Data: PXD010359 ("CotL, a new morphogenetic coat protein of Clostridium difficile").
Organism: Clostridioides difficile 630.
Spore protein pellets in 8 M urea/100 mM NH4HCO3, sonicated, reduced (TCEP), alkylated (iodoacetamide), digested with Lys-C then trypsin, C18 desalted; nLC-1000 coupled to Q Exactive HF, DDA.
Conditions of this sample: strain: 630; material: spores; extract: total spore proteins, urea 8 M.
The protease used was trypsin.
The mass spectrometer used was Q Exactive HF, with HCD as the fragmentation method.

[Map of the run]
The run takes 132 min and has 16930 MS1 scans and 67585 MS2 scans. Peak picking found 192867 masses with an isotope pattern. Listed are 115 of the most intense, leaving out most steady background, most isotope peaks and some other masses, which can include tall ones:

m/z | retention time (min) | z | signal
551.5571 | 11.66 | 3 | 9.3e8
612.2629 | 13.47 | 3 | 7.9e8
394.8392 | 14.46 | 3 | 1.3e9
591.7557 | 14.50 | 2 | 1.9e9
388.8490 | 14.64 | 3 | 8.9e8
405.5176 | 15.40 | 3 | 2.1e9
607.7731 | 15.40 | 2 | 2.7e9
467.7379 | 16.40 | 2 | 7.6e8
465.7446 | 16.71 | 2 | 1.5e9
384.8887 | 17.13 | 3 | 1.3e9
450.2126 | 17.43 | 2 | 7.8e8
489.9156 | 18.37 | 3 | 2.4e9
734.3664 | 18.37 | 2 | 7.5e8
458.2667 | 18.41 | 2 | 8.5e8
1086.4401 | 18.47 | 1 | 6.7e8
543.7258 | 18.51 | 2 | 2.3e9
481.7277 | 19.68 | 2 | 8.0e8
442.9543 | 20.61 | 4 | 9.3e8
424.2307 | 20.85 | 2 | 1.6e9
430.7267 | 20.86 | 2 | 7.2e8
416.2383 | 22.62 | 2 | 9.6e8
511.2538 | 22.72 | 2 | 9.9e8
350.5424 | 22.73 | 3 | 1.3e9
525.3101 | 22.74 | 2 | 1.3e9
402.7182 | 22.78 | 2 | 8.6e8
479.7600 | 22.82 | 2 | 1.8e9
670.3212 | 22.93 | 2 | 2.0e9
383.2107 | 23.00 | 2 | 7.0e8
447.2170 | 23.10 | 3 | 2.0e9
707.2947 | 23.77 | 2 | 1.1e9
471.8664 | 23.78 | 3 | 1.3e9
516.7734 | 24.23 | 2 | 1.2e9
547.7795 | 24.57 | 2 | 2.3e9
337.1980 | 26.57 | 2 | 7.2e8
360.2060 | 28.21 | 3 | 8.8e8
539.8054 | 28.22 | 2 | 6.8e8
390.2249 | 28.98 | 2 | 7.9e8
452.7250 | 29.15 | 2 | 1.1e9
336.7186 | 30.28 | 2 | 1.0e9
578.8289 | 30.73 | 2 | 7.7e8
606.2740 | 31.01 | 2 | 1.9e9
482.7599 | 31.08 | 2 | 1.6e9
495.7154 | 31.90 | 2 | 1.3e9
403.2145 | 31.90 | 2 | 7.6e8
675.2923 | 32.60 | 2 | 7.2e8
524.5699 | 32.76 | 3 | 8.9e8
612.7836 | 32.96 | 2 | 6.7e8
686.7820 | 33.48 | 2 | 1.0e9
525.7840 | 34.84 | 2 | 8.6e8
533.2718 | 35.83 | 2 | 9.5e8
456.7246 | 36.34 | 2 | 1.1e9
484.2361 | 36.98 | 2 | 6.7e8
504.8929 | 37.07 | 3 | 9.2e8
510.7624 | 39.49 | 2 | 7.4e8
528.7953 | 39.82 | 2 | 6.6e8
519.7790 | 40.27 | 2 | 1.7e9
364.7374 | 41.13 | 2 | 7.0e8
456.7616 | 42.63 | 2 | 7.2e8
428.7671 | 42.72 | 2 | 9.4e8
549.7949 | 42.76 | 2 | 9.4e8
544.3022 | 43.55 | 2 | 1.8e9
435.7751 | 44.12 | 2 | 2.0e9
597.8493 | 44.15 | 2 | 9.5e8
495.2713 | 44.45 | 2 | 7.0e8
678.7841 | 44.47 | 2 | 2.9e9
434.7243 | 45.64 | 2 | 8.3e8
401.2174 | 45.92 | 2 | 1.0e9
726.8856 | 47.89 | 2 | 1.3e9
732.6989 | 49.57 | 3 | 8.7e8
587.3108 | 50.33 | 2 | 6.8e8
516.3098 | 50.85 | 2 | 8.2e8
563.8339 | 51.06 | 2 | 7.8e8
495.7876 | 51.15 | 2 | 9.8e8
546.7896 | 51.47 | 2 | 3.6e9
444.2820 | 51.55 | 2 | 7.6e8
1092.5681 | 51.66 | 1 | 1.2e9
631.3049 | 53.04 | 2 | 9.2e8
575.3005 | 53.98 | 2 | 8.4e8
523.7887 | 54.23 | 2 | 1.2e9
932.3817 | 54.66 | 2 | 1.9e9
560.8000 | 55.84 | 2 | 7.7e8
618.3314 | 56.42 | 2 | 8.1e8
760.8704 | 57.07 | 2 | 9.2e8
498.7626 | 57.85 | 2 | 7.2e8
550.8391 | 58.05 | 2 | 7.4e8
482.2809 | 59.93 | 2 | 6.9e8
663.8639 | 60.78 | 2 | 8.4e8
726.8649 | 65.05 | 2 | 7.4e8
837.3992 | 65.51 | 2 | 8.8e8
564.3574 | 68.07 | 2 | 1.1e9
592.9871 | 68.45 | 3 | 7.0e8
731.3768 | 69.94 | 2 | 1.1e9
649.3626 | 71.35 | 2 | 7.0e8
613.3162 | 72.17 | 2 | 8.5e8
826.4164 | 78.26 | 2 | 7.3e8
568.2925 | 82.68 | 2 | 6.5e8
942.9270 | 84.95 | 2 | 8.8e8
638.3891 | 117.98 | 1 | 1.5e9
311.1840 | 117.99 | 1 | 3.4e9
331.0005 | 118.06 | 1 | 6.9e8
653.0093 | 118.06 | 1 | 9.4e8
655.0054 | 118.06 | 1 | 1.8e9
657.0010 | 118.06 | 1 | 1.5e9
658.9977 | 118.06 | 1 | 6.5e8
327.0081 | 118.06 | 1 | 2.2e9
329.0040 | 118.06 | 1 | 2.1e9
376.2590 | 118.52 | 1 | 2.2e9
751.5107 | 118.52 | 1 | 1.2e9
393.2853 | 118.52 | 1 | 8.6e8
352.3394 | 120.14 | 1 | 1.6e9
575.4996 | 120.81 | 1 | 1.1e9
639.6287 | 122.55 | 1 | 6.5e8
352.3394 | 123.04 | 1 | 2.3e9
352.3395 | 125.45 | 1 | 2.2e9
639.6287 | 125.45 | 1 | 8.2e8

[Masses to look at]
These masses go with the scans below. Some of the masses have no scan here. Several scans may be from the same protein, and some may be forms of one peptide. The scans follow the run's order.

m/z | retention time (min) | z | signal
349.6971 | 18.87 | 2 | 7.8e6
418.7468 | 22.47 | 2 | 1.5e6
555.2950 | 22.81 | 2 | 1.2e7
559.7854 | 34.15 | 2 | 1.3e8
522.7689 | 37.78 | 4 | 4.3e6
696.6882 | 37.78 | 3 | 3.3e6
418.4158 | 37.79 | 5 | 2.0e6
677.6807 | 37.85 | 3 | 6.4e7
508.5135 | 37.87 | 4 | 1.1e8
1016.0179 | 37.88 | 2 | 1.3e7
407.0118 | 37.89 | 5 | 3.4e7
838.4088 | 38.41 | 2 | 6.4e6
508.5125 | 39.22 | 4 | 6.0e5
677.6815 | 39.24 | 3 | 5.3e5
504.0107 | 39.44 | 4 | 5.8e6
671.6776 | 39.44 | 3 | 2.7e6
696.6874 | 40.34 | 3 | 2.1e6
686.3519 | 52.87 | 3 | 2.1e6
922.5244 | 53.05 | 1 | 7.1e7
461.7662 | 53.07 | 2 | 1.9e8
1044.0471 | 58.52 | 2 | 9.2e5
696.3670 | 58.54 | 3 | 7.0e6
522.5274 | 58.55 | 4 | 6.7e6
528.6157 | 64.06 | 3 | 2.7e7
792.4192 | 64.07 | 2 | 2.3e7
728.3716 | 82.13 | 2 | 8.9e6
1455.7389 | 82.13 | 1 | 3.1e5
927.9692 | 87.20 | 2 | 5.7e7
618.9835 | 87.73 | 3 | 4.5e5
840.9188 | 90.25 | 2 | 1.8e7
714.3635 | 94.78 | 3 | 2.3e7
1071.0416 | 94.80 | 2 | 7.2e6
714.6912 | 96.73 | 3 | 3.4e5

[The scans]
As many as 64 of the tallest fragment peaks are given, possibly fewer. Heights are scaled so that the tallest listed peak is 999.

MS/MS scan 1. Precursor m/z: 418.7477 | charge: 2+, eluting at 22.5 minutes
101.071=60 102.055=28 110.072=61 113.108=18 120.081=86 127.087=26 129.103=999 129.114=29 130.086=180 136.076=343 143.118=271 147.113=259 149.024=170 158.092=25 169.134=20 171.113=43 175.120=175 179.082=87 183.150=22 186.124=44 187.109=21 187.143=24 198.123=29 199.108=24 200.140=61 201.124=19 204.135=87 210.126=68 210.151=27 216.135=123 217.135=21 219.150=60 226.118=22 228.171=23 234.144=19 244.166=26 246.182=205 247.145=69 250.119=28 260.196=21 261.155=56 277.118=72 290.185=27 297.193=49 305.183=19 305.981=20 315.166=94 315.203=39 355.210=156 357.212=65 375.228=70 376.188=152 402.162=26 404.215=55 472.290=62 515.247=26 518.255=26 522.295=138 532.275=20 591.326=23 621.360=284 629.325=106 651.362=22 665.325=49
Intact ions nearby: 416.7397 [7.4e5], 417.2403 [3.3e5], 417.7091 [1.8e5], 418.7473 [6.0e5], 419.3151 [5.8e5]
Assignment: SKVFEVK
Confidence in the match: probable
Protein: Anaerobic nitric oxide reductase flavorubredoxin (FlRd) (FlavoRb) (norV, Q18B19)
Ions assigned: 129.103: y1-H2O | 621.360: y5 | 147.113: y1 | 246.182: y2 | 130.086: y1-NH3 | 376.188: int(VFE) | 522.295: y4 | 216.135: b2 | 120.081: immonium F | 375.228: y3 | 357.212: y3-H2O | 297.193: b3-H2O | 315.203: b3 | 198.123: b2-H2O | 102.055: immonium E | 199.108: b2-NH3 | 228.171: y2-H2O

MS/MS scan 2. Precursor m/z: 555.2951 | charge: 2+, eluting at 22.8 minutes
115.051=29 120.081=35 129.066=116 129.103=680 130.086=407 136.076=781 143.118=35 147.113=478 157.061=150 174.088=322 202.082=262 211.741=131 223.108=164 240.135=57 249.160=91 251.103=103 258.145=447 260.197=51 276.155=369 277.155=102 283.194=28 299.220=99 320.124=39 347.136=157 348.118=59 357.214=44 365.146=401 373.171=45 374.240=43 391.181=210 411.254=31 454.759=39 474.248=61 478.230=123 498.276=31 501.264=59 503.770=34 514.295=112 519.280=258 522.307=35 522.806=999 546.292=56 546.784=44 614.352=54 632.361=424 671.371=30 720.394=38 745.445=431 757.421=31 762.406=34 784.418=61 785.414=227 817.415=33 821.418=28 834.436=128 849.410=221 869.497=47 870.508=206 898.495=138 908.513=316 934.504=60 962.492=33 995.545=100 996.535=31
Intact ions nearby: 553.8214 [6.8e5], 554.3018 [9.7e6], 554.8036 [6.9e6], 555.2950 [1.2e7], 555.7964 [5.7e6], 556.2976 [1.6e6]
Assignment: NSYLIKDEK
Confidence in the match: secure
Protein: Anaerobic nitric oxide reductase flavorubredoxin (FlRd) (FlavoRb) (norV, Q18B19)
Ions assigned: 136.076: immonium Y | 129.103: y1-H2O | 147.113: y1 | 258.145: y2-H2O | 745.445: y6 | 632.361: y5 | 130.086: y1-NH3 | 365.146: b3 | 276.155: y2 | 174.088: a2 | 908.513: y7 | 202.082: b2 | 519.280: y4 | 391.181: y3 | 223.108: int(SY-CO) | 347.136: b3-H2O | 834.436: b7 | 478.230: b4 | 251.103: int(SY) | 277.155: int(YL) | 995.545: y8 | 249.160: int(YL-CO) | 348.118: b3-NH3 | 501.264: y4-H2O | 546.292: precursor-H2O^2 | 614.352: y5-H2O | 373.171: y3-H2O | 546.784: precursor-NH3^2 | 357.214: int(IKD) | 454.759: y7^2 | 817.415: b7-NH3 | 498.276: y8^2

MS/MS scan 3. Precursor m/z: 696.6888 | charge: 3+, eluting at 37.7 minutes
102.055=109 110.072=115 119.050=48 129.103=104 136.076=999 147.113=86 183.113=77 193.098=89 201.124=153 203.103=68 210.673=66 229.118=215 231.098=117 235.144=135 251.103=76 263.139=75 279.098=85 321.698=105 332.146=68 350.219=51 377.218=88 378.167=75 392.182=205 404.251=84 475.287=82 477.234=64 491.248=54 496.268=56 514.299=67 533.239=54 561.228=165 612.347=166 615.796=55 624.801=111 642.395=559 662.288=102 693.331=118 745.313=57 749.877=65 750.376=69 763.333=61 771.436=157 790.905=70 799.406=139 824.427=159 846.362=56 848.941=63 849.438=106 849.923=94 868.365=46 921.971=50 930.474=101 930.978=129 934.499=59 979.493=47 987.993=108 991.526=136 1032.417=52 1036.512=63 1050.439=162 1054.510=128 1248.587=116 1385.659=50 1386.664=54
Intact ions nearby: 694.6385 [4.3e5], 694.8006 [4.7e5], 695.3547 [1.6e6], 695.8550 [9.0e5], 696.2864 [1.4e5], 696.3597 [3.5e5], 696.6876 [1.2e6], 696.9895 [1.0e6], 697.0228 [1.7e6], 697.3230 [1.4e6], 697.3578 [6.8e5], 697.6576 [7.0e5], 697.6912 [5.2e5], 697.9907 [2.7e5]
Assignment: IDYVVIHH(+57.02)TEPDHAGSLK
Confidence in the match: probable
Protein: Anaerobic nitric oxide reductase flavorubredoxin (FlRd) (FlavoRb) (norV, Q18B19)
Ions assigned: 136.076: immonium Y | 229.118: b2 | 392.182: b3 | 612.347: y6 | 824.427: y8 | 201.124: a2 | 799.406: y14^2 | 235.144: int(YV-CO) | 930.978: y16^2+i | 1054.510: y10 | 693.331: y12^2 | 231.098: int(TE) | 1248.587: y11 | 110.072: immonium H | 624.801: y11^2 | 102.055: immonium E | 987.993: y17^2 | 849.438: y15^2+i | 129.103: y1-H2O | 930.474: y16^2 | 147.113: y1 | 279.098: int(DY) | 404.251: y4 | 475.287: y5 | 251.103: int(DY-CO) | 378.167: int(DYV) | 263.139: int(YV) | 750.376: y13^2+i | 203.103: int(TE-CO) | 332.146: int(HH(+57.02)) | 749.877: y13^2 | 477.234: y9^2 | 848.941: y15^2 | 1036.512: y10-H2O | 615.796: y11-H2O^2 | 1386.664: y12+i | 491.248: b4 | 350.219: int(VIH) | 1385.659: y12

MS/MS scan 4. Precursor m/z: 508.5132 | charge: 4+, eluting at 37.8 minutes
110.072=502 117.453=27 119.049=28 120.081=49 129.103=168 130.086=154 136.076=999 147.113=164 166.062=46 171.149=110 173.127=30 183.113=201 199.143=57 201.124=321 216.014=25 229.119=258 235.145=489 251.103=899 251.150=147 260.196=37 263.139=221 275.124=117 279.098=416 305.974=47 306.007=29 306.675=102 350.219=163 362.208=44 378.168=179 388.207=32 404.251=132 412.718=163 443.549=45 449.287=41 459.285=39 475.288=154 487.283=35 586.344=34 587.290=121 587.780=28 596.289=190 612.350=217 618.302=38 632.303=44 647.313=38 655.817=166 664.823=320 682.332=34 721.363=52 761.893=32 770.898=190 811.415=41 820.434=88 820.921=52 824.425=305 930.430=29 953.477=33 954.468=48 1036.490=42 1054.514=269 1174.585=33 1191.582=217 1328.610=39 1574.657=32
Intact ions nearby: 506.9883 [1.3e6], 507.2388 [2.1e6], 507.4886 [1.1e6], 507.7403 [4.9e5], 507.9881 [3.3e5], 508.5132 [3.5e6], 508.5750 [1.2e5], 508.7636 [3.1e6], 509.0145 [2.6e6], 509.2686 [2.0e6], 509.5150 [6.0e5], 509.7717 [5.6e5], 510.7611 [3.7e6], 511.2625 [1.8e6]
Against scan 3, this peptide measures about 57.02 Da lighter. The peaks in common include scan 3's b2, y1, y4, y5, y6, y8 and y10. Shifted by that mass, divided by the ion's charge: that scan's y11 to 1191.582, y11^2 to 596.289, y12^2 to 664.823, y13^2 to 721.363, y14^2 to 770.898.
Assignment: IDYVVIHHTEPDHAGSLK
Confidence in the match: secure
Protein: Anaerobic nitric oxide reductase flavorubredoxin (FlRd) (FlavoRb) (norV, Q18B19)
Ions assigned: 136.076: immonium Y | 251.103: int(DY-CO) | 110.072: immonium H | 235.145: int(YV-CO) | 279.098: int(DY) | 201.124: a2 | 664.823: y12^2 | 824.425: y8 | 1054.514: y10 | 229.119: b2 | 263.139: int(YV) | 612.350: y6 | 1191.582: y11 | 596.289: y11^2 | 770.898: y14^2 | 378.168: int(DYV) | 129.103: y1-H2O | 655.817: y12-H2O^2 | 147.113: y1 | 350.219: int(VIH) | 412.718: y8^2 | 130.086: y1-NH3 | 475.288: y5 | 251.150: int(IH) | 404.251: y4 | 587.290: y11-H2O^2 | 275.124: int(HH) | 171.149: int(VV-CO) | 306.675: y6^2 | 820.434: y15^2 | 199.143: int(VV) | 721.363: y13^2 | 443.549: y12^3 | 362.208: int(YVV) | 1036.490: y10-H2O | 811.415: y15-H2O^2 | 449.287: int(VVIH) | 260.196: y2 | 953.477: y9 | 388.207: int(IHH) | 761.893: y14-H2O^2 | 587.780: y11-NH3^2

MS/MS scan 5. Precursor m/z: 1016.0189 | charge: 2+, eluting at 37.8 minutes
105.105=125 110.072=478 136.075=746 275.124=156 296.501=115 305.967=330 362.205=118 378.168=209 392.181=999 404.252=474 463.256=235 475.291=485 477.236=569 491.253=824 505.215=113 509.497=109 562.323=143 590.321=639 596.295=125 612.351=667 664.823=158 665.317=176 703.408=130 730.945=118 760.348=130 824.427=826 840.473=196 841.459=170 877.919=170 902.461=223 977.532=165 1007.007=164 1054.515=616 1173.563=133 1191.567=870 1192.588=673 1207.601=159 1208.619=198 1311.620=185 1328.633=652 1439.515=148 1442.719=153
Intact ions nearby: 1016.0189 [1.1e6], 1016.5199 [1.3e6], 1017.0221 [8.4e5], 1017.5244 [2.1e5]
The same neutral mass as scan 4, in a different charge state and at about the same time. The peaks in common include that scan's y4, y5, y6, y8, y10, y11, y11^2 and y12^2.
Assignment: IDYVVIHHTEPDHAGSLK
Confidence in the match: secure
Protein: Anaerobic nitric oxide reductase flavorubredoxin (FlRd) (FlavoRb) (norV, Q18B19)
Ions assigned: 392.181: b3 | 1191.567: y11 | 824.427: y8 | 491.253: b4 | 136.075: immonium Y | 612.351: y6 | 1328.633: y12 | 590.321: b5 | 1054.515: y10 | 477.236: y9^2 | 475.291: y5 | 110.072: immonium H | 404.252: y4 | 463.256: a4 | 378.168: int(DYV) | 840.473: b7 | 1311.620: y12-NH3 | 977.532: b8 | 1007.007: precursor-H2O^2 | 1207.601: b10 | 664.823: y12^2 | 275.124: int(HH) | 562.323: a5 | 1173.563: y11-H2O | 703.408: b6 | 596.295: y11^2 | 505.215: int(HHTE)

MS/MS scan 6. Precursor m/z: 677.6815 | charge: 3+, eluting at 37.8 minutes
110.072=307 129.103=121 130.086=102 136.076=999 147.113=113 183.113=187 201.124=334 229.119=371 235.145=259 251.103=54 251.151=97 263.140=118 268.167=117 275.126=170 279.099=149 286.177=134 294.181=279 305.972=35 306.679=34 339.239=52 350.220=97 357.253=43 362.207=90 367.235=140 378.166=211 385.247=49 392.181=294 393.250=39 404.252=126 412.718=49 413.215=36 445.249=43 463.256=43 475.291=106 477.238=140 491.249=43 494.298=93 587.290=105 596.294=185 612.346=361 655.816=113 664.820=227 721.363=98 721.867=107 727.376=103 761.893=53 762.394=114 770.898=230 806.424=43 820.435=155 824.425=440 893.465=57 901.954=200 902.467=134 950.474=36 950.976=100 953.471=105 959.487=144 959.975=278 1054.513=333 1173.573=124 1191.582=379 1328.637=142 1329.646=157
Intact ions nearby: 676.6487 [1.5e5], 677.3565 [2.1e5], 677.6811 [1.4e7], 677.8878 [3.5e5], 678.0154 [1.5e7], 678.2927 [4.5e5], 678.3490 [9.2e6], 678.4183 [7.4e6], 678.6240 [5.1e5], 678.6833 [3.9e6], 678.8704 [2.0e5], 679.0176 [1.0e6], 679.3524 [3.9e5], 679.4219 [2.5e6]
Same neutral mass as scan 5, in a different charge state and at about the same time. Shared peaks include that scan's y6, y8, y9^2, y10, y11, y11^2, y12 and y12^2.
Assignment: IDYVVIHHTEPDHAGSLK
Confidence in the match: secure
Protein: Anaerobic nitric oxide reductase flavorubredoxin (FlRd) (FlavoRb) (norV, Q18B19)
Ions assigned: 136.076: immonium Y | 824.425: y8 | 1191.582: y11 | 229.119: b2 | 612.346: y6 | 201.124: a2 | 1054.513: y10 | 110.072: immonium H | 392.181: b3 | 235.145: int(YV-CO) | 770.898: y14^2 | 664.820: y12^2 | 378.166: int(DYV) | 901.954: y16^2 | 596.294: y11^2 | 275.126: int(HH) | 1329.646: y12+i | 820.435: y15^2 | 279.099: int(DY) | 959.487: y17^2 | 1328.637: y12 | 477.238: y9^2 | 404.252: y4 | 1173.573: y11-H2O | 129.103: y1-H2O | 263.140: int(YV) | 762.394: y14-NH3^2 | 147.113: y1 | 655.816: y12-H2O^2 | 721.867: y13^2+i | 475.291: y5 | 953.471: y9 | 587.290: y11-H2O^2 | 727.376: y7 | 130.086: y1-NH3 | 950.976: y17-NH3^2 | 721.363: y13^2 | 251.151: int(IH) | 350.220: int(VIH) | 362.207: int(YVV) | 251.103: int(DY-CO) | 761.893: y14-H2O^2 | 412.718: y8^2 | 806.424: y8-H2O | 491.249: b4 | 463.256: a4 | 950.474: y17-H2O^2 | 306.679: y6^2

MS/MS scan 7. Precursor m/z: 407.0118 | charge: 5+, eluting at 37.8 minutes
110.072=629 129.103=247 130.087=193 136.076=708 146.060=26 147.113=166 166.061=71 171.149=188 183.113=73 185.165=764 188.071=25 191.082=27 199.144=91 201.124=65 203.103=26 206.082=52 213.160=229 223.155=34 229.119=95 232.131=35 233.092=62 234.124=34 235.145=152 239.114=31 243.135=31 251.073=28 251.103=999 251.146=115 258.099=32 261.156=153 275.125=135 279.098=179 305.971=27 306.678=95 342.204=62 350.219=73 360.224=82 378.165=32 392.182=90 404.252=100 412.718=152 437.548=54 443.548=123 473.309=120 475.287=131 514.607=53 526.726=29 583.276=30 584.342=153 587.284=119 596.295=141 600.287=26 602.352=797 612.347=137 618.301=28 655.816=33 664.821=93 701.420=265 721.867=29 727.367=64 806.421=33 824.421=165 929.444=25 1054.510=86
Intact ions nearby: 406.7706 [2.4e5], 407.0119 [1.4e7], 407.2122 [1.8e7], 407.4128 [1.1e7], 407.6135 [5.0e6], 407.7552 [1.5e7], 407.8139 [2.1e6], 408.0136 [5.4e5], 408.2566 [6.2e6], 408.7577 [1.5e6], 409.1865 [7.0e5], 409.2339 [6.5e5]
The same neutral mass as scan 6, in a different charge state and at about the same time. Recurring here: that scan's y6, y6^2, y7, y8, y8^2, y10, y11^2 and y12^2.
Assignment: IDYVVIHHTEPDHAGSLK
Confidence in the match: secure
Protein: Anaerobic nitric oxide reductase flavorubredoxin (FlRd) (FlavoRb) (norV, Q18B19)
Ions assigned: 136.076: immonium Y | 110.072: immonium H | 129.103: y1-H2O | 130.087: y1-NH3 | 147.113: y1 | 824.421: y8 | 412.718: y8^2 | 596.295: y11^2 | 612.347: y6 | 475.287: y5 | 443.548: y12^3 | 587.284: y11-H2O^2 | 404.252: y4 | 306.678: y6^2 | 229.119: b2 | 664.821: y12^2 | 392.182: b3 | 1054.510: y10 | 350.219: int(VIH) | 201.124: a2 | 727.367: y7 | 655.816: y12-H2O^2 | 806.421: y8-H2O | 378.165: int(DYV)
Further peaks fit a co-eluting peptide: LVELVNK (2+, m/z 407.76): 213.160: b2 | 261.156: y2 | 342.204: b3 | 360.224: y3 | 473.309: y4 | 602.352: y5 | 701.420: y6

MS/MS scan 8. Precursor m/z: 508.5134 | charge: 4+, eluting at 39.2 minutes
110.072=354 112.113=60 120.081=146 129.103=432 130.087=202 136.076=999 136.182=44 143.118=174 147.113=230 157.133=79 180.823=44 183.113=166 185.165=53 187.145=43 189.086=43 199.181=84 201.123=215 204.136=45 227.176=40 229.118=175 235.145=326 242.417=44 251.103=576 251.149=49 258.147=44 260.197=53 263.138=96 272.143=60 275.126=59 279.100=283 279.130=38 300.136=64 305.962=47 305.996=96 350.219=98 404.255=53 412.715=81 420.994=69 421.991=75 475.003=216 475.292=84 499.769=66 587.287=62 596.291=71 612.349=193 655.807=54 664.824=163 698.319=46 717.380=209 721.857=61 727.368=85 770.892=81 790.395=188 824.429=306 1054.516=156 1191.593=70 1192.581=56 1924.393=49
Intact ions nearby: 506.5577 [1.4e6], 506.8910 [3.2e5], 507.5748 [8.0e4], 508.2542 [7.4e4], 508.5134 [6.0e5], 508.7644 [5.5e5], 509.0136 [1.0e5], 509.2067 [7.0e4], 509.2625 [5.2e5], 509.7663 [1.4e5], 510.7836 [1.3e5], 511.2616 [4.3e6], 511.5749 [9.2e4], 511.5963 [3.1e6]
The same precursor as scan 4. Shared peaks include scan 4's y6, y8, y8^2, y10, y11, y11^2, y12^2 and y14^2.
Assignment: IDYVVIHHTEPDHAGSLK
Confidence in the match: secure
Protein: Anaerobic nitric oxide reductase flavorubredoxin (FlRd) (FlavoRb) (norV, Q18B19)
Ions assigned: 136.076: immonium Y | 251.103: int(DY-CO) | 129.103: y1-H2O | 110.072: immonium H | 235.145: int(YV-CO) | 824.429: y8 | 279.100: int(DY) | 147.113: y1 | 201.123: a2 | 130.087: y1-NH3 | 612.349: y6 | 229.118: b2 | 664.824: y12^2 | 1054.516: y10 | 350.219: int(VIH) | 263.138: int(YV) | 727.368: y7 | 475.292: y5 | 412.715: y8^2 | 770.892: y14^2 | 596.291: y11^2 | 1191.593: y11 | 587.287: y11-H2O^2 | 275.126: int(HH) | 655.807: y12-H2O^2 | 260.197: y2 | 404.255: y4 | 251.149: int(IH) | 258.147: int(GSL)

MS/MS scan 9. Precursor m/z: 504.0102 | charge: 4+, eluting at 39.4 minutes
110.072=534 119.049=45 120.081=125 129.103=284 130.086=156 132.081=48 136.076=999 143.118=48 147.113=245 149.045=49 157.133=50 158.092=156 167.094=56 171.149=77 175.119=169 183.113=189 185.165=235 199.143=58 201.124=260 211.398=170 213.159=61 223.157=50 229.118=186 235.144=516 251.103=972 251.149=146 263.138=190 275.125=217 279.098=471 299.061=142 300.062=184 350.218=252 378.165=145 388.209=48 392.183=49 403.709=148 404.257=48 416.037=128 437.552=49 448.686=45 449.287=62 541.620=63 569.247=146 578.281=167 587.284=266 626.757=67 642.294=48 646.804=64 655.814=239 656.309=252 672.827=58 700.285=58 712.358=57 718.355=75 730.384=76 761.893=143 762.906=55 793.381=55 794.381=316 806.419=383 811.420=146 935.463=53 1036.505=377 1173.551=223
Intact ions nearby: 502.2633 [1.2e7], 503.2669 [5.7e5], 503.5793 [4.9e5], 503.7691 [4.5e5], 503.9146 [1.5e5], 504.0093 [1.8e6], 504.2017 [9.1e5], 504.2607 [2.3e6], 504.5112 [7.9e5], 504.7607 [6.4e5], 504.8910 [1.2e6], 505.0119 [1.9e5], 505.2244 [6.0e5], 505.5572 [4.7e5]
Against scan 7, this peptide measures about 18.01 Da lighter. Shared peaks include that scan's b2, b3, y1 and y4. Shifted by that mass, divided by the ion's charge: that scan's y8 to 806.419, y8^2 to 403.709, y10 to 1036.505, y11^2 to 587.284, y12^2 to 655.814.
Assignment: IDYVVIHHTEPD(-18.01)HAGSLK
Confidence in the match: favoured
Protein: Anaerobic nitric oxide reductase flavorubredoxin (FlRd) (FlavoRb) (norV, Q18B19), if the peptide is right
Ions assigned: 136.076: immonium Y | 251.103: int(DY-CO) | 110.072: immonium H | 235.144: int(YV-CO) | 279.098: int(DY) | 806.419: y8 | 1036.505: y10 | 129.103: y1-H2O | 587.284: y11^2 | 201.124: a2 | 350.218: int(VIH) | 147.113: y1 | 655.814: y12^2 | 185.165: int(VI-CO) | 1173.551: y11 | 275.125: int(HH) | 263.138: int(YV) | 229.118: b2 | 578.281: y11-H2O^2 | 130.086: y1-NH3 | 403.709: y8^2 | 251.149: int(IH) | 811.420: y15^2 | 378.165: int(DYV) | 761.893: y14^2 | 171.149: int(VV-CO) | 646.804: y12-H2O^2 | 449.287: int(VVIH) | 213.159: int(VI) | 199.143: int(VV) | 712.358: y13^2 | 935.463: y9 | 223.157: int(IH-CO) | 437.552: y12^3 | 392.183: b3 | 404.257: y4 | 388.209: int(IHH)

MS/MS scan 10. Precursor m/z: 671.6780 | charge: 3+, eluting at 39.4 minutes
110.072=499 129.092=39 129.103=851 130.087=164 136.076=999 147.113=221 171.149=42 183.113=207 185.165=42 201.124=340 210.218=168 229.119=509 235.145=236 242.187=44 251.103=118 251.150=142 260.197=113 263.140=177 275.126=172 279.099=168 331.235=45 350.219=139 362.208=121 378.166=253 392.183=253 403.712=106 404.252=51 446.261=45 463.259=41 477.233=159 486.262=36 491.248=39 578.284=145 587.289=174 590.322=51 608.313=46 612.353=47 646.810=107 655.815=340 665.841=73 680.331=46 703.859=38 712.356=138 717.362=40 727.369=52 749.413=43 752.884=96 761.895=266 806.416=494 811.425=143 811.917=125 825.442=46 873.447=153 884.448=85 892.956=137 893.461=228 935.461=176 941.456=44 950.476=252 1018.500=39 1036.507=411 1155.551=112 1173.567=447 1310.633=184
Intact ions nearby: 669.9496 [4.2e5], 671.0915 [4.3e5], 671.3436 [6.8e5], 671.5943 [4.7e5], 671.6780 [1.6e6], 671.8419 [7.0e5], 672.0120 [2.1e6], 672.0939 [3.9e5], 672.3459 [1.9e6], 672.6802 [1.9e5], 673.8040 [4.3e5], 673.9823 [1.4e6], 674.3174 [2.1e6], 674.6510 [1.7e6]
Assignment: no confident match

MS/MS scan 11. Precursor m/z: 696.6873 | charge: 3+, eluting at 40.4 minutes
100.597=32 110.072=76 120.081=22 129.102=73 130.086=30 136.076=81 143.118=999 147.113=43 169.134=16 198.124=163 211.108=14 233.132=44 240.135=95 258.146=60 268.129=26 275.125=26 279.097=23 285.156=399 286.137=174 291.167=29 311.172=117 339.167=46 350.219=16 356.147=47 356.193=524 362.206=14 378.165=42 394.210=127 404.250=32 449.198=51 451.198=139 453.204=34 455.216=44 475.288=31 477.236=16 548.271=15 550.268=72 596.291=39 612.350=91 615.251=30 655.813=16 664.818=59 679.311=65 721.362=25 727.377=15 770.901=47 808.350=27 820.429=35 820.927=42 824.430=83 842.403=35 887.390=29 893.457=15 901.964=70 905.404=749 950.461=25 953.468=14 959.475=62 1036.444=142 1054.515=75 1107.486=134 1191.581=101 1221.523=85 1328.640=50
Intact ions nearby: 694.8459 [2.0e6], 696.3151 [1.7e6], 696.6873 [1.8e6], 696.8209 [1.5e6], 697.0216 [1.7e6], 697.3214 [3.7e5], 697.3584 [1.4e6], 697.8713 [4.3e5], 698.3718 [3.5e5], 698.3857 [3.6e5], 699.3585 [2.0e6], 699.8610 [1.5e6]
The same precursor as scan 3, but 3 min later. A modification may sit on another residue here, which would move the fragments between the two sites. The peaks in common include scan 3's y1, y4, y5, y6, y8, y9^2 and y10.
Assignment: (+57.02)-IDYVVIHHTEPDHAGSLK
Confidence in the match: favoured
Protein: Anaerobic nitric oxide reductase flavorubredoxin (FlRd) (FlavoRb) (norV, Q18B19), if the peptide is right
Ions assigned: 143.118: a1 | 286.137: b2 | 1191.581: y11 | 612.350: y6 | 824.430: y8 | 136.076: immonium Y | 110.072: immonium H | 1054.515: y10 | 129.102: y1-H2O | 901.964: y16^2 | 959.475: y17^2 | 258.146: a2 | 664.818: y12^2 | 449.198: b3 | 1328.640: y12 | 770.901: y14^2 | 147.113: y1 | 820.927: y15^2+i | 378.165: int(DYV) | 596.291: y11^2 | 820.429: y15^2 | 404.250: y4 | 475.288: y5 | 130.086: y1-NH3 | 268.129: b2-H2O | 275.125: int(HH) | 721.362: y13^2 | 950.461: y17-H2O^2 | 279.097: int(DY) | 350.219: int(VIH) | 655.813: y12-H2O^2 | 477.236: y9^2 | 548.271: b4 | 727.377: y7 | 893.457: y16-NH3^2 | 953.468: y9 | 362.206: int(YVV)

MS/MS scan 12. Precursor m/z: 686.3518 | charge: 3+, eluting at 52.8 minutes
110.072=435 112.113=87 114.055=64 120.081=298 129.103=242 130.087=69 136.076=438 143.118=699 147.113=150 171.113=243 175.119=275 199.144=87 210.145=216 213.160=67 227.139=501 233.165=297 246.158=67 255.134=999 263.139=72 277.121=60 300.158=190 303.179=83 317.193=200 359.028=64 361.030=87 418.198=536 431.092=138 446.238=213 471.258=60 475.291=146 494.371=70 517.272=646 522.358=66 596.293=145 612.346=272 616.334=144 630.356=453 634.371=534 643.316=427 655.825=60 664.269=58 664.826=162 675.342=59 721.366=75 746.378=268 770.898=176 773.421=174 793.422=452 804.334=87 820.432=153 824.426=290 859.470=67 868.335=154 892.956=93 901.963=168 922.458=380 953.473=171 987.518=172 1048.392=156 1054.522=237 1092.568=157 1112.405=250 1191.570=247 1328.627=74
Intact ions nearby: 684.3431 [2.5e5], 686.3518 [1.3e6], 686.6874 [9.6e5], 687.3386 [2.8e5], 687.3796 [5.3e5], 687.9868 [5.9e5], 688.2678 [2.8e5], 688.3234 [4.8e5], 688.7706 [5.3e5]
Against scan 8, the neutral mass is about 26.01 Da heavier. Recurring here: that scan's y5, y6, y8, y10, y11, y11^2, y12^2 and y14^2. Moved by the same mass: that scan's b2 to 255.134.
Assignment: (+26.02)-IDYVVIHHTEPDHAGSLK
Confidence in the match: probable
Protein: Anaerobic nitric oxide reductase flavorubredoxin (FlRd) (FlavoRb) (norV, Q18B19)
Ions assigned: 255.134: b2 | 517.272: b4 | 418.198: b3 | 227.139: a2 | 136.076: immonium Y | 110.072: immonium H | 824.426: y8 | 612.346: y6 | 1191.570: y11 | 129.103: y1-H2O | 1054.522: y10 | 770.898: y14^2 | 953.473: y9 | 901.963: y16^2 | 664.826: y12^2 | 820.432: y15^2 | 147.113: y1 | 475.291: y5 | 596.293: y11^2 | 616.334: b5 | 892.956: y16-H2O^2 | 199.144: int(VV) | 112.113: a1 | 721.366: y13^2 | 1328.627: y12 | 263.139: int(YV) | 130.087: y1-NH3 | 213.160: int(VI) | 655.825: y12-H2O^2

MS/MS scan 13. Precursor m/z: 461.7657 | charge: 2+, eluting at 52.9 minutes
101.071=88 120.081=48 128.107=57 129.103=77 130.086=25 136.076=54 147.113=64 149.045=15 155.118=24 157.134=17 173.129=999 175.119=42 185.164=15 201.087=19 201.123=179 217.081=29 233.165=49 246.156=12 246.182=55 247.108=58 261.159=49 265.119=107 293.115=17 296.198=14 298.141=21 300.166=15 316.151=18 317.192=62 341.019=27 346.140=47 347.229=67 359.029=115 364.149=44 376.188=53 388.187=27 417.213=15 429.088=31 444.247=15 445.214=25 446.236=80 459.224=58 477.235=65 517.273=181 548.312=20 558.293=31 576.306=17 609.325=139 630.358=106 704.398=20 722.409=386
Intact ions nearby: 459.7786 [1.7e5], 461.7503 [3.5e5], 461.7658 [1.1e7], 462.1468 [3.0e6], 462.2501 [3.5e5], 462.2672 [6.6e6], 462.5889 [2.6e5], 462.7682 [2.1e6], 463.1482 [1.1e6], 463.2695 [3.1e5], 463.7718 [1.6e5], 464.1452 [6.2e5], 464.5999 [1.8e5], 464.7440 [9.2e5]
Assignment: TVLFDTVK
Confidence in the match: secure
Protein: Anaerobic nitric oxide reductase flavorubredoxin (FlRd) (FlavoRb) (norV, Q18B19)
Ions assigned: 173.129: a2 | 722.409: y6 | 201.123: b2 | 609.325: y5 | 129.103: y1-H2O | 347.229: y3 | 477.235: int(LFDT) | 147.113: y1 | 246.182: y2 | 376.188: int(LFD) | 261.159: int(LF) | 233.165: int(LF-CO) | 120.081: immonium F | 346.140: int(FDT-H2O) | 364.149: int(FDT) | 558.293: b5-H2O | 217.081: int(DT) | 130.086: y1-NH3 | 298.141: int(DTV-H2O) | 704.398: y6-H2O | 548.312: a5 | 316.151: int(DTV) | 576.306: b5 | 444.247: y4-H2O | 296.198: b3-H2O

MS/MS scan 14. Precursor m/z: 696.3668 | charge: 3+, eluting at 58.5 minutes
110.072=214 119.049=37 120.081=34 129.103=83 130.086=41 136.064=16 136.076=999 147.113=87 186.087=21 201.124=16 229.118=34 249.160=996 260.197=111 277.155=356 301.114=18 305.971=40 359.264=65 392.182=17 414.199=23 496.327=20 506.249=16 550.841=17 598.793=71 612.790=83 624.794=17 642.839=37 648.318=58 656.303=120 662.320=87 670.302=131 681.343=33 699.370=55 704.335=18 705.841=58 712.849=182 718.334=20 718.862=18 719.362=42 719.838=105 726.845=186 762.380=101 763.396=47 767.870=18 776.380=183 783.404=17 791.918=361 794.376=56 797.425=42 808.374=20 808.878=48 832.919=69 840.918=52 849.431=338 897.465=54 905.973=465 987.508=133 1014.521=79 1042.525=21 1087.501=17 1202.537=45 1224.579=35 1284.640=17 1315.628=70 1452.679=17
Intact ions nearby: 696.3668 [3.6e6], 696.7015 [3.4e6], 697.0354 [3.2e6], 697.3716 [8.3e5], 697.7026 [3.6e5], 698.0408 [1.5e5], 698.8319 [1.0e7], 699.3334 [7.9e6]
Assignment: LYLDGQINRPFNC(+57.02)HVIK
Confidence in the match: secure
Protein: Anaerobic nitric oxide reductase flavorubredoxin (FlRd) (FlavoRb) (norV, Q18B19)
Ions assigned: 136.076: immonium Y | 249.160: a2 | 905.973: y15^2 | 791.918: y13^2 | 277.155: b2 | 849.431: y14^2 | 110.072: immonium H | 987.508: y16^2 | 260.197: y2 | 147.113: y1 | 129.103: y1-H2O | 1014.521: y8 | 359.264: y3 | 699.370: y11^2 | 897.465: y15-NH3^2 | 840.918: y14-NH3^2 | 763.396: y12^2 | 130.086: y1-NH3 | 642.839: y10^2 | 120.081: immonium F | 229.118: int(LD) | 414.199: int(LDGQ) | 186.087: int(GQ) | 496.327: y4 | 301.114: int(DGQ) | 783.404: y13-NH3^2 | 392.182: int(YLD) | 201.124: int(LD-CO)

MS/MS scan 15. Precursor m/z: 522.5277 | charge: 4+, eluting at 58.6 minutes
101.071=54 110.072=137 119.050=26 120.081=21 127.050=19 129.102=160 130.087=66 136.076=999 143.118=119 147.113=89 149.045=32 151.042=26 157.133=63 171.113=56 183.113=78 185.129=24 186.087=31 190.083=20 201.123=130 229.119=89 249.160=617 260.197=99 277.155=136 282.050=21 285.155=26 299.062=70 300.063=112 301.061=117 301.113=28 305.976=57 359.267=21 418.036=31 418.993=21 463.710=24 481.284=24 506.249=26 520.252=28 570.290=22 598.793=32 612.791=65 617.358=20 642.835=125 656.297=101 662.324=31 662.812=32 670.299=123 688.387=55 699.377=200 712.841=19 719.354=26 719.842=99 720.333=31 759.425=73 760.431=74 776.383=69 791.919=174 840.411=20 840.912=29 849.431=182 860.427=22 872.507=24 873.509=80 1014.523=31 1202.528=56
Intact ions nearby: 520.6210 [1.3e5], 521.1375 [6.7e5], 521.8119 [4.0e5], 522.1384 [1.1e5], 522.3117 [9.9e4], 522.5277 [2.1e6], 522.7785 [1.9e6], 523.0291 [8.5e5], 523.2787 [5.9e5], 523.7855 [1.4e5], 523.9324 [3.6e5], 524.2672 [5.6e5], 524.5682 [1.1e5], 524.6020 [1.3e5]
Same neutral mass as scan 14, at another charge and at about the same time. The peaks in common include that scan's y1, y2, y3, y8, y10^2, y11^2, y13^2 and y14^2.
Assignment: LYLDGQINRPFNC(+57.02)HVIK
Confidence in the match: secure
Protein: Anaerobic nitric oxide reductase flavorubredoxin (FlRd) (FlavoRb) (norV, Q18B19)
Ions assigned: 136.076: immonium Y | 249.160: a2 | 699.377: y11^2 | 849.431: y14^2 | 791.919: y13^2 | 129.102: y1-H2O | 110.072: immonium H | 277.155: b2 | 201.123: int(LD-CO) | 642.835: y10^2 | 260.197: y2 | 147.113: y1 | 229.119: int(LD) | 130.087: y1-NH3 | 101.071: immonium Q | 1014.523: y8 | 186.087: int(GQ) | 840.912: y14-NH3^2 | 301.113: int(DGQ) | 359.267: y3 | 120.081: immonium F

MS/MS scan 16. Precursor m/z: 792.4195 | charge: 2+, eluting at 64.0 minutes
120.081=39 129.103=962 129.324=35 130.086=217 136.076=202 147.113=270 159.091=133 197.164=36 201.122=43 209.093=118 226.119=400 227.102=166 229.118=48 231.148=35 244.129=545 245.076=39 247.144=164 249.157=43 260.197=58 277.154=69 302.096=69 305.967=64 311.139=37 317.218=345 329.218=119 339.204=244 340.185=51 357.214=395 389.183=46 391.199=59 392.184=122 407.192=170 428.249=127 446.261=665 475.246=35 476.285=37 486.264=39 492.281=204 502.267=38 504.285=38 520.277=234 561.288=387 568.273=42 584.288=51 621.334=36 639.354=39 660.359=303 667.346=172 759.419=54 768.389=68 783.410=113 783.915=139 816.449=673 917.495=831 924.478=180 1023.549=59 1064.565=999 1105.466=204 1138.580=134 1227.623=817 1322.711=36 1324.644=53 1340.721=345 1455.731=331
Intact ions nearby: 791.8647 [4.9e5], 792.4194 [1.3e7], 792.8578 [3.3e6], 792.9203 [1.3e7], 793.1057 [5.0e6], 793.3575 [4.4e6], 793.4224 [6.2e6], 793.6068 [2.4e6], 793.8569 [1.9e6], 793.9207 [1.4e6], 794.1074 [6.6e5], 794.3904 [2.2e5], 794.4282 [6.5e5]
Assignment: KDIYFTGVVDEGLK
Confidence in the match: secure
Protein: Anaerobic nitric oxide reductase flavorubredoxin (FlRd) (FlavoRb) (norV, Q18B19)
Ions assigned: 1064.565: y10 | 129.103: y1-H2O | 917.495: y9 | 1227.623: y11 | 816.449: y8 | 446.261: y4 | 244.129: b2 | 226.119: b2-H2O | 357.214: b3 | 561.288: y5 | 1340.721: y12 | 317.218: y3 | 1455.731: y13 | 660.359: y6 | 147.113: y1 | 339.204: b3-H2O | 520.277: b4 | 130.086: y1-NH3 | 492.281: a4 | 136.076: immonium Y | 924.478: b8 | 667.346: b5 | 227.102: b2-NH3 | 783.915: precursor-NH3^2 | 1138.580: b10 | 428.249: y4-H2O | 392.184: int(DIY) | 329.218: a3 | 783.410: precursor-H2O^2 | 277.154: int(IY) | 302.096: int(DEG) | 768.389: b6 | 1023.549: b9 | 260.197: y2 | 759.419: y7 | 1324.644: b12 | 340.185: b3-NH3 | 229.118: int(DI) | 201.122: int(DI-CO) | 120.081: immonium F | 639.354: a5 | 245.076: int(DE) | 502.267: b4-H2O | 311.139: int(YF) | 1322.711: y12-H2O

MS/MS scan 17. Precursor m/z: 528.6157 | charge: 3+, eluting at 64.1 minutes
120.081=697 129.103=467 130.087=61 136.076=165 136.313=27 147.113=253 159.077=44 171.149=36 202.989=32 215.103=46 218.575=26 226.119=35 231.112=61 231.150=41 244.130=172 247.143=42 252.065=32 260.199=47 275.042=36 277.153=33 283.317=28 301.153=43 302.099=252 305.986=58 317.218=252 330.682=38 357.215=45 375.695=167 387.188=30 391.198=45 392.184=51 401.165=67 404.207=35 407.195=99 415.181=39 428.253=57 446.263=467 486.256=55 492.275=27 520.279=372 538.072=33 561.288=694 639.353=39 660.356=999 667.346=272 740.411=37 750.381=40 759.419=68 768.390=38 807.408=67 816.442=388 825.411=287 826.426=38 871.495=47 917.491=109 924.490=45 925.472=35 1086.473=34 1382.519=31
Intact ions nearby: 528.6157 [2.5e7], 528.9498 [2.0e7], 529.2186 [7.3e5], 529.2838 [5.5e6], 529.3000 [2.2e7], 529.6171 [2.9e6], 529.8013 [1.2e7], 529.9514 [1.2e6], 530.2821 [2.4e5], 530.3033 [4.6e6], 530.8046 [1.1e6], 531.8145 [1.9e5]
The same neutral mass as scan 16, in a different charge state and at about the same time. Shared peaks include that scan's y2, y3, y4, y5, y6, y7, y8 and y9.
Assignment: KDIYFTGVVDEGLK
Confidence in the match: secure
Protein: Anaerobic nitric oxide reductase flavorubredoxin (FlRd) (FlavoRb) (norV, Q18B19)
Ions assigned: 660.356: y6 | 120.081: immonium F | 561.288: y5 | 446.263: y4 | 129.103: y1-H2O | 816.442: y8 | 520.279: b4 | 825.411: b7 | 667.346: b5 | 147.113: y1 | 302.099: int(DEG) | 317.218: y3 | 244.130: b2 | 375.695: b6-H2O^2 | 136.076: immonium Y | 917.491: y9 | 759.419: y7 | 807.408: b7-H2O | 401.165: int(VDEG) | 130.087: y1-NH3 | 428.253: y4-H2O | 392.184: int(DIY) | 260.199: y2 | 215.103: int(VD) | 924.490: b8 | 357.215: b3 | 159.077: int(TG) | 750.381: b6-H2O | 639.353: a5 | 415.181: int(DEGL) | 330.682: y6^2 | 768.390: b6 | 404.207: b7-H2O^2 | 226.119: b2-H2O | 277.153: int(IY)

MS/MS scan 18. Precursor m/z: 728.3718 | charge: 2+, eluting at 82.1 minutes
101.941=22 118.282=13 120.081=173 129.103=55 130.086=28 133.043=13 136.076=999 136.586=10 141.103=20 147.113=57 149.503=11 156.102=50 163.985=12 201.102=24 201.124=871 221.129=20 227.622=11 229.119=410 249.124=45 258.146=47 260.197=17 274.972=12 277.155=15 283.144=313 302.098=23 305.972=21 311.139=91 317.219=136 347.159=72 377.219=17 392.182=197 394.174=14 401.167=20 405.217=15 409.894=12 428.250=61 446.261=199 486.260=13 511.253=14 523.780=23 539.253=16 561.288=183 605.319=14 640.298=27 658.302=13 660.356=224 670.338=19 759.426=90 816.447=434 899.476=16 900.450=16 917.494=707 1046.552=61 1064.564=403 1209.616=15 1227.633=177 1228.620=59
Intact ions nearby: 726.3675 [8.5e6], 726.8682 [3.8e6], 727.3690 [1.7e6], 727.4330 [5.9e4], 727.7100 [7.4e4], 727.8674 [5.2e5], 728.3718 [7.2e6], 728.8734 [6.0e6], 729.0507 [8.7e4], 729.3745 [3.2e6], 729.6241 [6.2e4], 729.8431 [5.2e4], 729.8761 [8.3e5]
Relative to scan 16, this peptide measures about 128.10 Da lighter. Recurring here: scan 16's y4, y5, y6, y7, y8, y9, y10 and y11. Shifted by that mass: that scan's b3 to 229.119 (b2 here), b4 to 392.182 (b3 here), b5 to 539.253 (b4 here), b6 to 640.298 (b5 here).
Assignment: DIYFTGVVDEGLK
Confidence in the match: secure
Protein: Anaerobic nitric oxide reductase flavorubredoxin (FlRd) (FlavoRb) (norV, Q18B19)
Ions assigned: 136.076: immonium Y | 201.124: a2 | 917.494: y9 | 816.447: y8 | 229.119: b2 | 1064.564: y10 | 283.144: int(YF-CO) | 660.356: y6 | 446.261: y4 | 392.182: b3 | 561.288: y5 | 1227.633: y11 | 120.081: immonium F | 317.219: y3 | 311.139: int(YF) | 759.426: y7 | 1046.552: y10-H2O | 428.250: y4-H2O | 147.113: y1 | 129.103: y1-H2O | 258.146: int(TGV) | 249.124: int(FT) | 130.086: y1-NH3 | 640.298: b5 | 302.098: int(DEG) | 523.780: y10-H2O^2 | 401.167: int(VDEG) | 221.129: int(FT-CO) | 260.197: y2 | 899.476: y9-H2O | 539.253: b4 | 1209.616: y11-H2O | 277.155: int(IY) | 511.253: a4

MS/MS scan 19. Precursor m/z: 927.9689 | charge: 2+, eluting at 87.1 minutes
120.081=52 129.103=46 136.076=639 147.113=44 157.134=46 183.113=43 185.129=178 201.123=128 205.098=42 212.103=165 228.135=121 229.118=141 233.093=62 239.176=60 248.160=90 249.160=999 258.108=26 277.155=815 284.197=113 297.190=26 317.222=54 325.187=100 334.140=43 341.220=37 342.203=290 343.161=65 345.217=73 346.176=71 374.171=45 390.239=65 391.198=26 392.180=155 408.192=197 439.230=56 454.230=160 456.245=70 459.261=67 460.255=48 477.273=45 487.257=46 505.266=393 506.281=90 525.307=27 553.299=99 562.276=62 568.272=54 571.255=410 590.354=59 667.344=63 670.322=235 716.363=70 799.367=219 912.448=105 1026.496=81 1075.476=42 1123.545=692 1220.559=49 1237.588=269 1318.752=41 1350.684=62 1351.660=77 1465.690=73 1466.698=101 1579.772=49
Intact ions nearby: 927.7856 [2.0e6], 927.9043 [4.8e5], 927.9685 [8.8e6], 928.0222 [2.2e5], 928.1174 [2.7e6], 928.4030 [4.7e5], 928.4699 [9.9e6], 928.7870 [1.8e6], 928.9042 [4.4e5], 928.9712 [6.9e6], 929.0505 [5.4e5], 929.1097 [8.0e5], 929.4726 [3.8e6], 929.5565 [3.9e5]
Assignment: YLLDINPNIEVYC(+57.02)TK
Confidence in the match: secure
Protein: Anaerobic nitric oxide reductase flavorubredoxin (FlRd) (FlavoRb) (norV, Q18B19)
Ions assigned: 249.160: a2 | 277.155: b2 | 1123.545: y9 | 136.076: immonium Y | 571.255: y4 | 505.266: b4 | 342.203: int(LLD) | 1237.588: y10 | 670.322: y5 | 799.367: y6 | 408.192: y3 | 212.103: int(NP) | 454.230: int(PNIE) | 392.180: int(EVY) | 229.118: int(LD) | 201.123: int(LD-CO) | 228.135: int(IN) | 912.448: y7 | 1466.698: y12+i | 325.187: int(INP) | 553.299: int(PNIEV) | 248.160: y2 | 1026.496: y8 | 1465.690: y12 | 716.363: int(PNIEVY) | 456.245: int(LDIN) | 343.161: int(DIN) | 390.239: b3 | 1350.684: y11 | 562.276: y9^2 | 439.230: int(INPN) | 1220.559: y10-NH3 | 129.103: y1-H2O | 487.257: b4-H2O | 374.171: int(EVY-H2O) | 477.273: a4 | 147.113: y1

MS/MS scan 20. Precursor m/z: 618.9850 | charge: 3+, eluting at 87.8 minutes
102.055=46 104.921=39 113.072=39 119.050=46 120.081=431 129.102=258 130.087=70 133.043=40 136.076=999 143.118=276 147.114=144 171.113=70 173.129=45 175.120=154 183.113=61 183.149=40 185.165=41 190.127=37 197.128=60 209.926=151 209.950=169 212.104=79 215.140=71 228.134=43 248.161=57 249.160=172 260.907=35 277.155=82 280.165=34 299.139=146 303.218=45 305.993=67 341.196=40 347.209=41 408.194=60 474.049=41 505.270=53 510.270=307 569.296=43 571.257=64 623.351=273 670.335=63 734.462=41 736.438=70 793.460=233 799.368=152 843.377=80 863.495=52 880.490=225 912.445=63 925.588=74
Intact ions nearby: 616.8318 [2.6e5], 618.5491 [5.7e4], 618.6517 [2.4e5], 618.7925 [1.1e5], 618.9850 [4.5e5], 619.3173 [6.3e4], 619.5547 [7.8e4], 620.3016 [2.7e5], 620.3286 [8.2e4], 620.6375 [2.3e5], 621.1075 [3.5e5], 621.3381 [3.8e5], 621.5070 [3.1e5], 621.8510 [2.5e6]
The same neutral mass as scan 19, in a different charge state. The peaks in common include that scan's b2, b4, y1, y2, y3, y4, y6 and y7.
Assignment: YLLDINPNIEVYC(+57.02)TK
Confidence in the match: probable
Protein: Anaerobic nitric oxide reductase flavorubredoxin (FlRd) (FlavoRb) (norV, Q18B19)
Ions assigned: 136.076: immonium Y | 129.102: y1-H2O | 249.160: a2 | 799.368: y6 | 147.114: y1 | 277.155: b2 | 130.087: y1-NH3 | 571.257: y4 | 912.445: y7 | 408.194: y3 | 248.161: y2 | 505.270: b4 | 102.055: immonium E | 133.043: immonium C(cam)

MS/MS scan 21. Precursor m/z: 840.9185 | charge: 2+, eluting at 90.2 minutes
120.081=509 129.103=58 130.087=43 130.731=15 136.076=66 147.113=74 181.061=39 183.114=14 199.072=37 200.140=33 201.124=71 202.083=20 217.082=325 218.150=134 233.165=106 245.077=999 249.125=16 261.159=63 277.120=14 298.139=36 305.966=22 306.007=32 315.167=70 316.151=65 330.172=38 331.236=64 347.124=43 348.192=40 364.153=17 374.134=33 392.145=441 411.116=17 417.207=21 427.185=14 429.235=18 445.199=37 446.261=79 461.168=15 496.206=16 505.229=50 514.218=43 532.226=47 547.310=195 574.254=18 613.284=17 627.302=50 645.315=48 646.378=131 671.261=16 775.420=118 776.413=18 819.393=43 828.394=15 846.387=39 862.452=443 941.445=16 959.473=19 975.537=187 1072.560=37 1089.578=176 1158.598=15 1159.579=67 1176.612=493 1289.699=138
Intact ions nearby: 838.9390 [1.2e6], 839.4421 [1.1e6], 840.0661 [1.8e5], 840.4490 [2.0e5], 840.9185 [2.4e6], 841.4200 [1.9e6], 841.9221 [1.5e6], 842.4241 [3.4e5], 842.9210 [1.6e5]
Assignment: DEFLSNLSEVTDIAK
Confidence in the match: secure
Protein: Anaerobic nitric oxide reductase flavorubredoxin (FlRd) (FlavoRb) (norV, Q18B19)
Ions assigned: 245.077: b2 | 120.081: immonium F | 1176.612: y11 | 862.452: y8 | 392.145: b3 | 217.082: a2 | 547.310: y5 | 975.537: y9 | 1089.578: y10 | 1289.699: y12 | 218.150: y2 | 646.378: y6 | 775.420: y7 | 233.165: int(FL-CO) | 446.261: y4 | 147.113: y1 | 201.124: y2-NH3 | 315.167: int(LSN) | 1159.579: y11-NH3 | 316.151: int(SEV) | 331.236: y3 | 261.159: int(FL) | 129.103: y1-H2O | 505.229: b4 | 819.393: b7 | 130.087: y1-NH3 | 348.192: int(FLS) | 1072.560: y10-NH3 | 298.139: int(SEV-H2O) | 200.140: y2-H2O | 374.134: b3-H2O | 202.083: int(SN) | 574.254: b5-H2O | 429.235: y4-NH3 | 364.153: a3 | 249.125: int(EF-CO) | 1158.598: y11-H2O | 277.120: int(EF)

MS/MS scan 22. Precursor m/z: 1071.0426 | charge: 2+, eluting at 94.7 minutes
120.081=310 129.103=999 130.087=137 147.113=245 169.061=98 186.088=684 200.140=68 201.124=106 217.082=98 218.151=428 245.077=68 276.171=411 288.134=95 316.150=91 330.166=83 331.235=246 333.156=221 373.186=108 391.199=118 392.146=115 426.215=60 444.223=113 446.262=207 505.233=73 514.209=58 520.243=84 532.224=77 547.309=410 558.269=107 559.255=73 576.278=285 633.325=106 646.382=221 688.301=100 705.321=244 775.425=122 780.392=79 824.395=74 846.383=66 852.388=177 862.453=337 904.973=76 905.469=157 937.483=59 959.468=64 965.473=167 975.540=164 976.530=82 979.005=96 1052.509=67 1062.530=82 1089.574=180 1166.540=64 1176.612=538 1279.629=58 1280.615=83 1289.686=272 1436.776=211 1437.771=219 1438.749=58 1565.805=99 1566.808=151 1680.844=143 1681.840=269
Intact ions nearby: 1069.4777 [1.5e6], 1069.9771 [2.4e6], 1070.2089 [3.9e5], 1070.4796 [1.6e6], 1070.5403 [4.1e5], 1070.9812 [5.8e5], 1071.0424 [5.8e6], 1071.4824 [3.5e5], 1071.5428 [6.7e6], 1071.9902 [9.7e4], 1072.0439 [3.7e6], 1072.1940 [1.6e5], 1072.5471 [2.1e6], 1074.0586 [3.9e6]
Against scan 21, the neutral mass is about 460.25 Da heavier. The peaks in common include scan 21's y5, y6, y7, y8, y9, y10, y11 and y12. Moved by the same mass: scan 21's b2 to 705.321 (b6 here), b3 to 852.388 (b7 here), b4 to 965.473 (b8 here), b7 to 1279.629 (b11 here).
Assignment: ANFKDEFLSNLSEVTDIAK
Confidence in the match: secure
Protein: Anaerobic nitric oxide reductase flavorubredoxin (FlRd) (FlavoRb) (norV, Q18B19)
Ions assigned: 129.103: y1-H2O | 186.088: b2 | 1176.612: y11 | 218.151: y2 | 276.171: int(FK) | 547.309: y5 | 862.453: y8 | 120.081: immonium F | 576.278: b5 | 1289.686: y12 | 1681.840: y15+i | 331.235: y3 | 147.113: y1 | 705.321: b6 | 333.156: b3 | 646.382: y6 | 1437.771: y13+i | 1436.776: y13 | 446.262: y4 | 1089.574: y10 | 852.388: b7 | 965.473: b8 | 975.540: y9 | 905.469: y16^2+i | 1566.808: y14+i | 1680.844: y15 | 130.087: y1-NH3 | 775.425: y7 | 391.199: int(FKD) | 392.146: int(DEF) | 444.223: b4-NH3 | 558.269: b5-H2O | 201.124: y2-NH3 | 688.301: b6-NH3 | 1565.805: y14 | 217.082: int(SE) | 169.061: b2-NH3 | 316.150: int(SEV) | 520.243: int(FKDE) | 330.166: int(LSE) | 1062.530: precursor-NH3^2 | 904.973: y16^2 | 824.395: a7 | 505.233: int(DEFL) | 559.255: b5-NH3 | 200.140: y2-H2O | 245.077: int(DE) | 1052.509: b9 | 1166.540: b10 | 937.483: a8 | 1279.629: b11

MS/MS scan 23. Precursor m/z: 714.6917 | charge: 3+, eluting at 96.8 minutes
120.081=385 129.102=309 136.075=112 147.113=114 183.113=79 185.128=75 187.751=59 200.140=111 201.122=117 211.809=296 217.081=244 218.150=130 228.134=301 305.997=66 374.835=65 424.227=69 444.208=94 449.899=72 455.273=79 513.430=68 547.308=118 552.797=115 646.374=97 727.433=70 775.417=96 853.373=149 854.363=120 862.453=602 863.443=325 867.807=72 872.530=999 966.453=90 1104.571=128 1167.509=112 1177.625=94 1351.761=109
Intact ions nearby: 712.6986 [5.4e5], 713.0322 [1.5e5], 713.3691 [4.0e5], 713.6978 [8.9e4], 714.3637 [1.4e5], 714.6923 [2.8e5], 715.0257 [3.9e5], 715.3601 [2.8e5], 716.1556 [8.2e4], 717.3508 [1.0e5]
Relative to scan 22, the neutral mass is about 0.98 Da heavier. The peaks in common include that scan's y1, y2, y5, y6, y7 and y8. Shifted by that mass: scan 22's b7 to 853.373, b8 to 966.453, b10 to 1167.509.
Assignment: AN(+0.98)FKDEFLSNLSEVTDIAK
Confidence in the match: probable
Protein: Anaerobic nitric oxide reductase flavorubredoxin (FlRd) (FlavoRb) (norV, Q18B19)
Ions assigned: 862.453: y8 | 120.081: immonium F | 129.102: y1-H2O | 853.373: b7 | 218.150: y2 | 547.308: y5 | 201.122: y2-NH3 | 147.113: y1 | 1167.509: b10 | 200.140: y2-H2O | 646.374: y6 | 775.417: y7 | 444.208: int(NLSE) | 966.453: b8

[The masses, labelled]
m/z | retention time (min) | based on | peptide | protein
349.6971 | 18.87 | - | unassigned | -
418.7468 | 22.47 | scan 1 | SKVFEVK | norV
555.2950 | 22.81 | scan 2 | NSYLIKDEK | norV
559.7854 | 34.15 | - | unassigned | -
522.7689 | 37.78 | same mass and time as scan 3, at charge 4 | IDYVVIHH(+57.02)TEPDHAGSLK | norV
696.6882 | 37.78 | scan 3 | IDYVVIHH(+57.02)TEPDHAGSLK | norV
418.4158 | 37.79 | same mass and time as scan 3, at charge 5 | IDYVVIHH(+57.02)TEPDHAGSLK | norV
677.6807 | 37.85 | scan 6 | IDYVVIHHTEPDHAGSLK | norV
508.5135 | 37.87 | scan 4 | IDYVVIHHTEPDHAGSLK | norV
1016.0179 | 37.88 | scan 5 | IDYVVIHHTEPDHAGSLK | norV
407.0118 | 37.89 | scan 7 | IDYVVIHHTEPDHAGSLK | norV
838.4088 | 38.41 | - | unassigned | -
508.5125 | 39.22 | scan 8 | IDYVVIHHTEPDHAGSLK | norV
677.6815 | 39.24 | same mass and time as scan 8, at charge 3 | IDYVVIHHTEPDHAGSLK | norV
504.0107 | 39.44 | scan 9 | IDYVVIHHTEPD(-18.01)HAGSLK (uncertain) | norV, if the peptide is right
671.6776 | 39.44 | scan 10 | unassigned | -
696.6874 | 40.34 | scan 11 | (+57.02)-IDYVVIHHTEPDHAGSLK (uncertain) | norV, if the peptide is right
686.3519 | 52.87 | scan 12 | (+26.02)-IDYVVIHHTEPDHAGSLK | norV
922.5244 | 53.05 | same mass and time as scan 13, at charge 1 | TVLFDTVK | norV
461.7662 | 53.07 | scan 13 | TVLFDTVK | norV
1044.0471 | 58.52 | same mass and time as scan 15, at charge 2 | LYLDGQINRPFNC(+57.02)HVIK | norV
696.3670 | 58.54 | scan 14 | LYLDGQINRPFNC(+57.02)HVIK | norV
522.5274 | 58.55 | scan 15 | LYLDGQINRPFNC(+57.02)HVIK | norV
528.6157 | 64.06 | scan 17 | KDIYFTGVVDEGLK | norV
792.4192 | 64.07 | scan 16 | KDIYFTGVVDEGLK | norV
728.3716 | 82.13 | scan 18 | DIYFTGVVDEGLK | norV
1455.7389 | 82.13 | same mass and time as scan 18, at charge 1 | DIYFTGVVDEGLK | norV
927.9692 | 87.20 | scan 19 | YLLDINPNIEVYC(+57.02)TK | norV
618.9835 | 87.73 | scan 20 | YLLDINPNIEVYC(+57.02)TK | norV
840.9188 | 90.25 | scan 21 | DEFLSNLSEVTDIAK | norV
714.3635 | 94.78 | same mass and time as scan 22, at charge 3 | ANFKDEFLSNLSEVTDIAK | norV
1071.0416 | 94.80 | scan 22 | ANFKDEFLSNLSEVTDIAK | norV
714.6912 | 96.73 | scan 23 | AN(+0.98)FKDEFLSNLSEVTDIAK | norV

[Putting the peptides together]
- Scans 1, 2, 3, 4, 5, 6, 7, 8, 12, 13, 14, 15, 16, 17, 18, 19, 20, 21, 22 and 23: 10 peptides of Anaerobic nitric oxide reductase flavorubredoxin (FlRd) (FlavoRb) (norV, Q18B19). These scans cover residues 2-22, 37-105 and 109-125 of its 397 residues. Scans 9 and 11 may belong here too.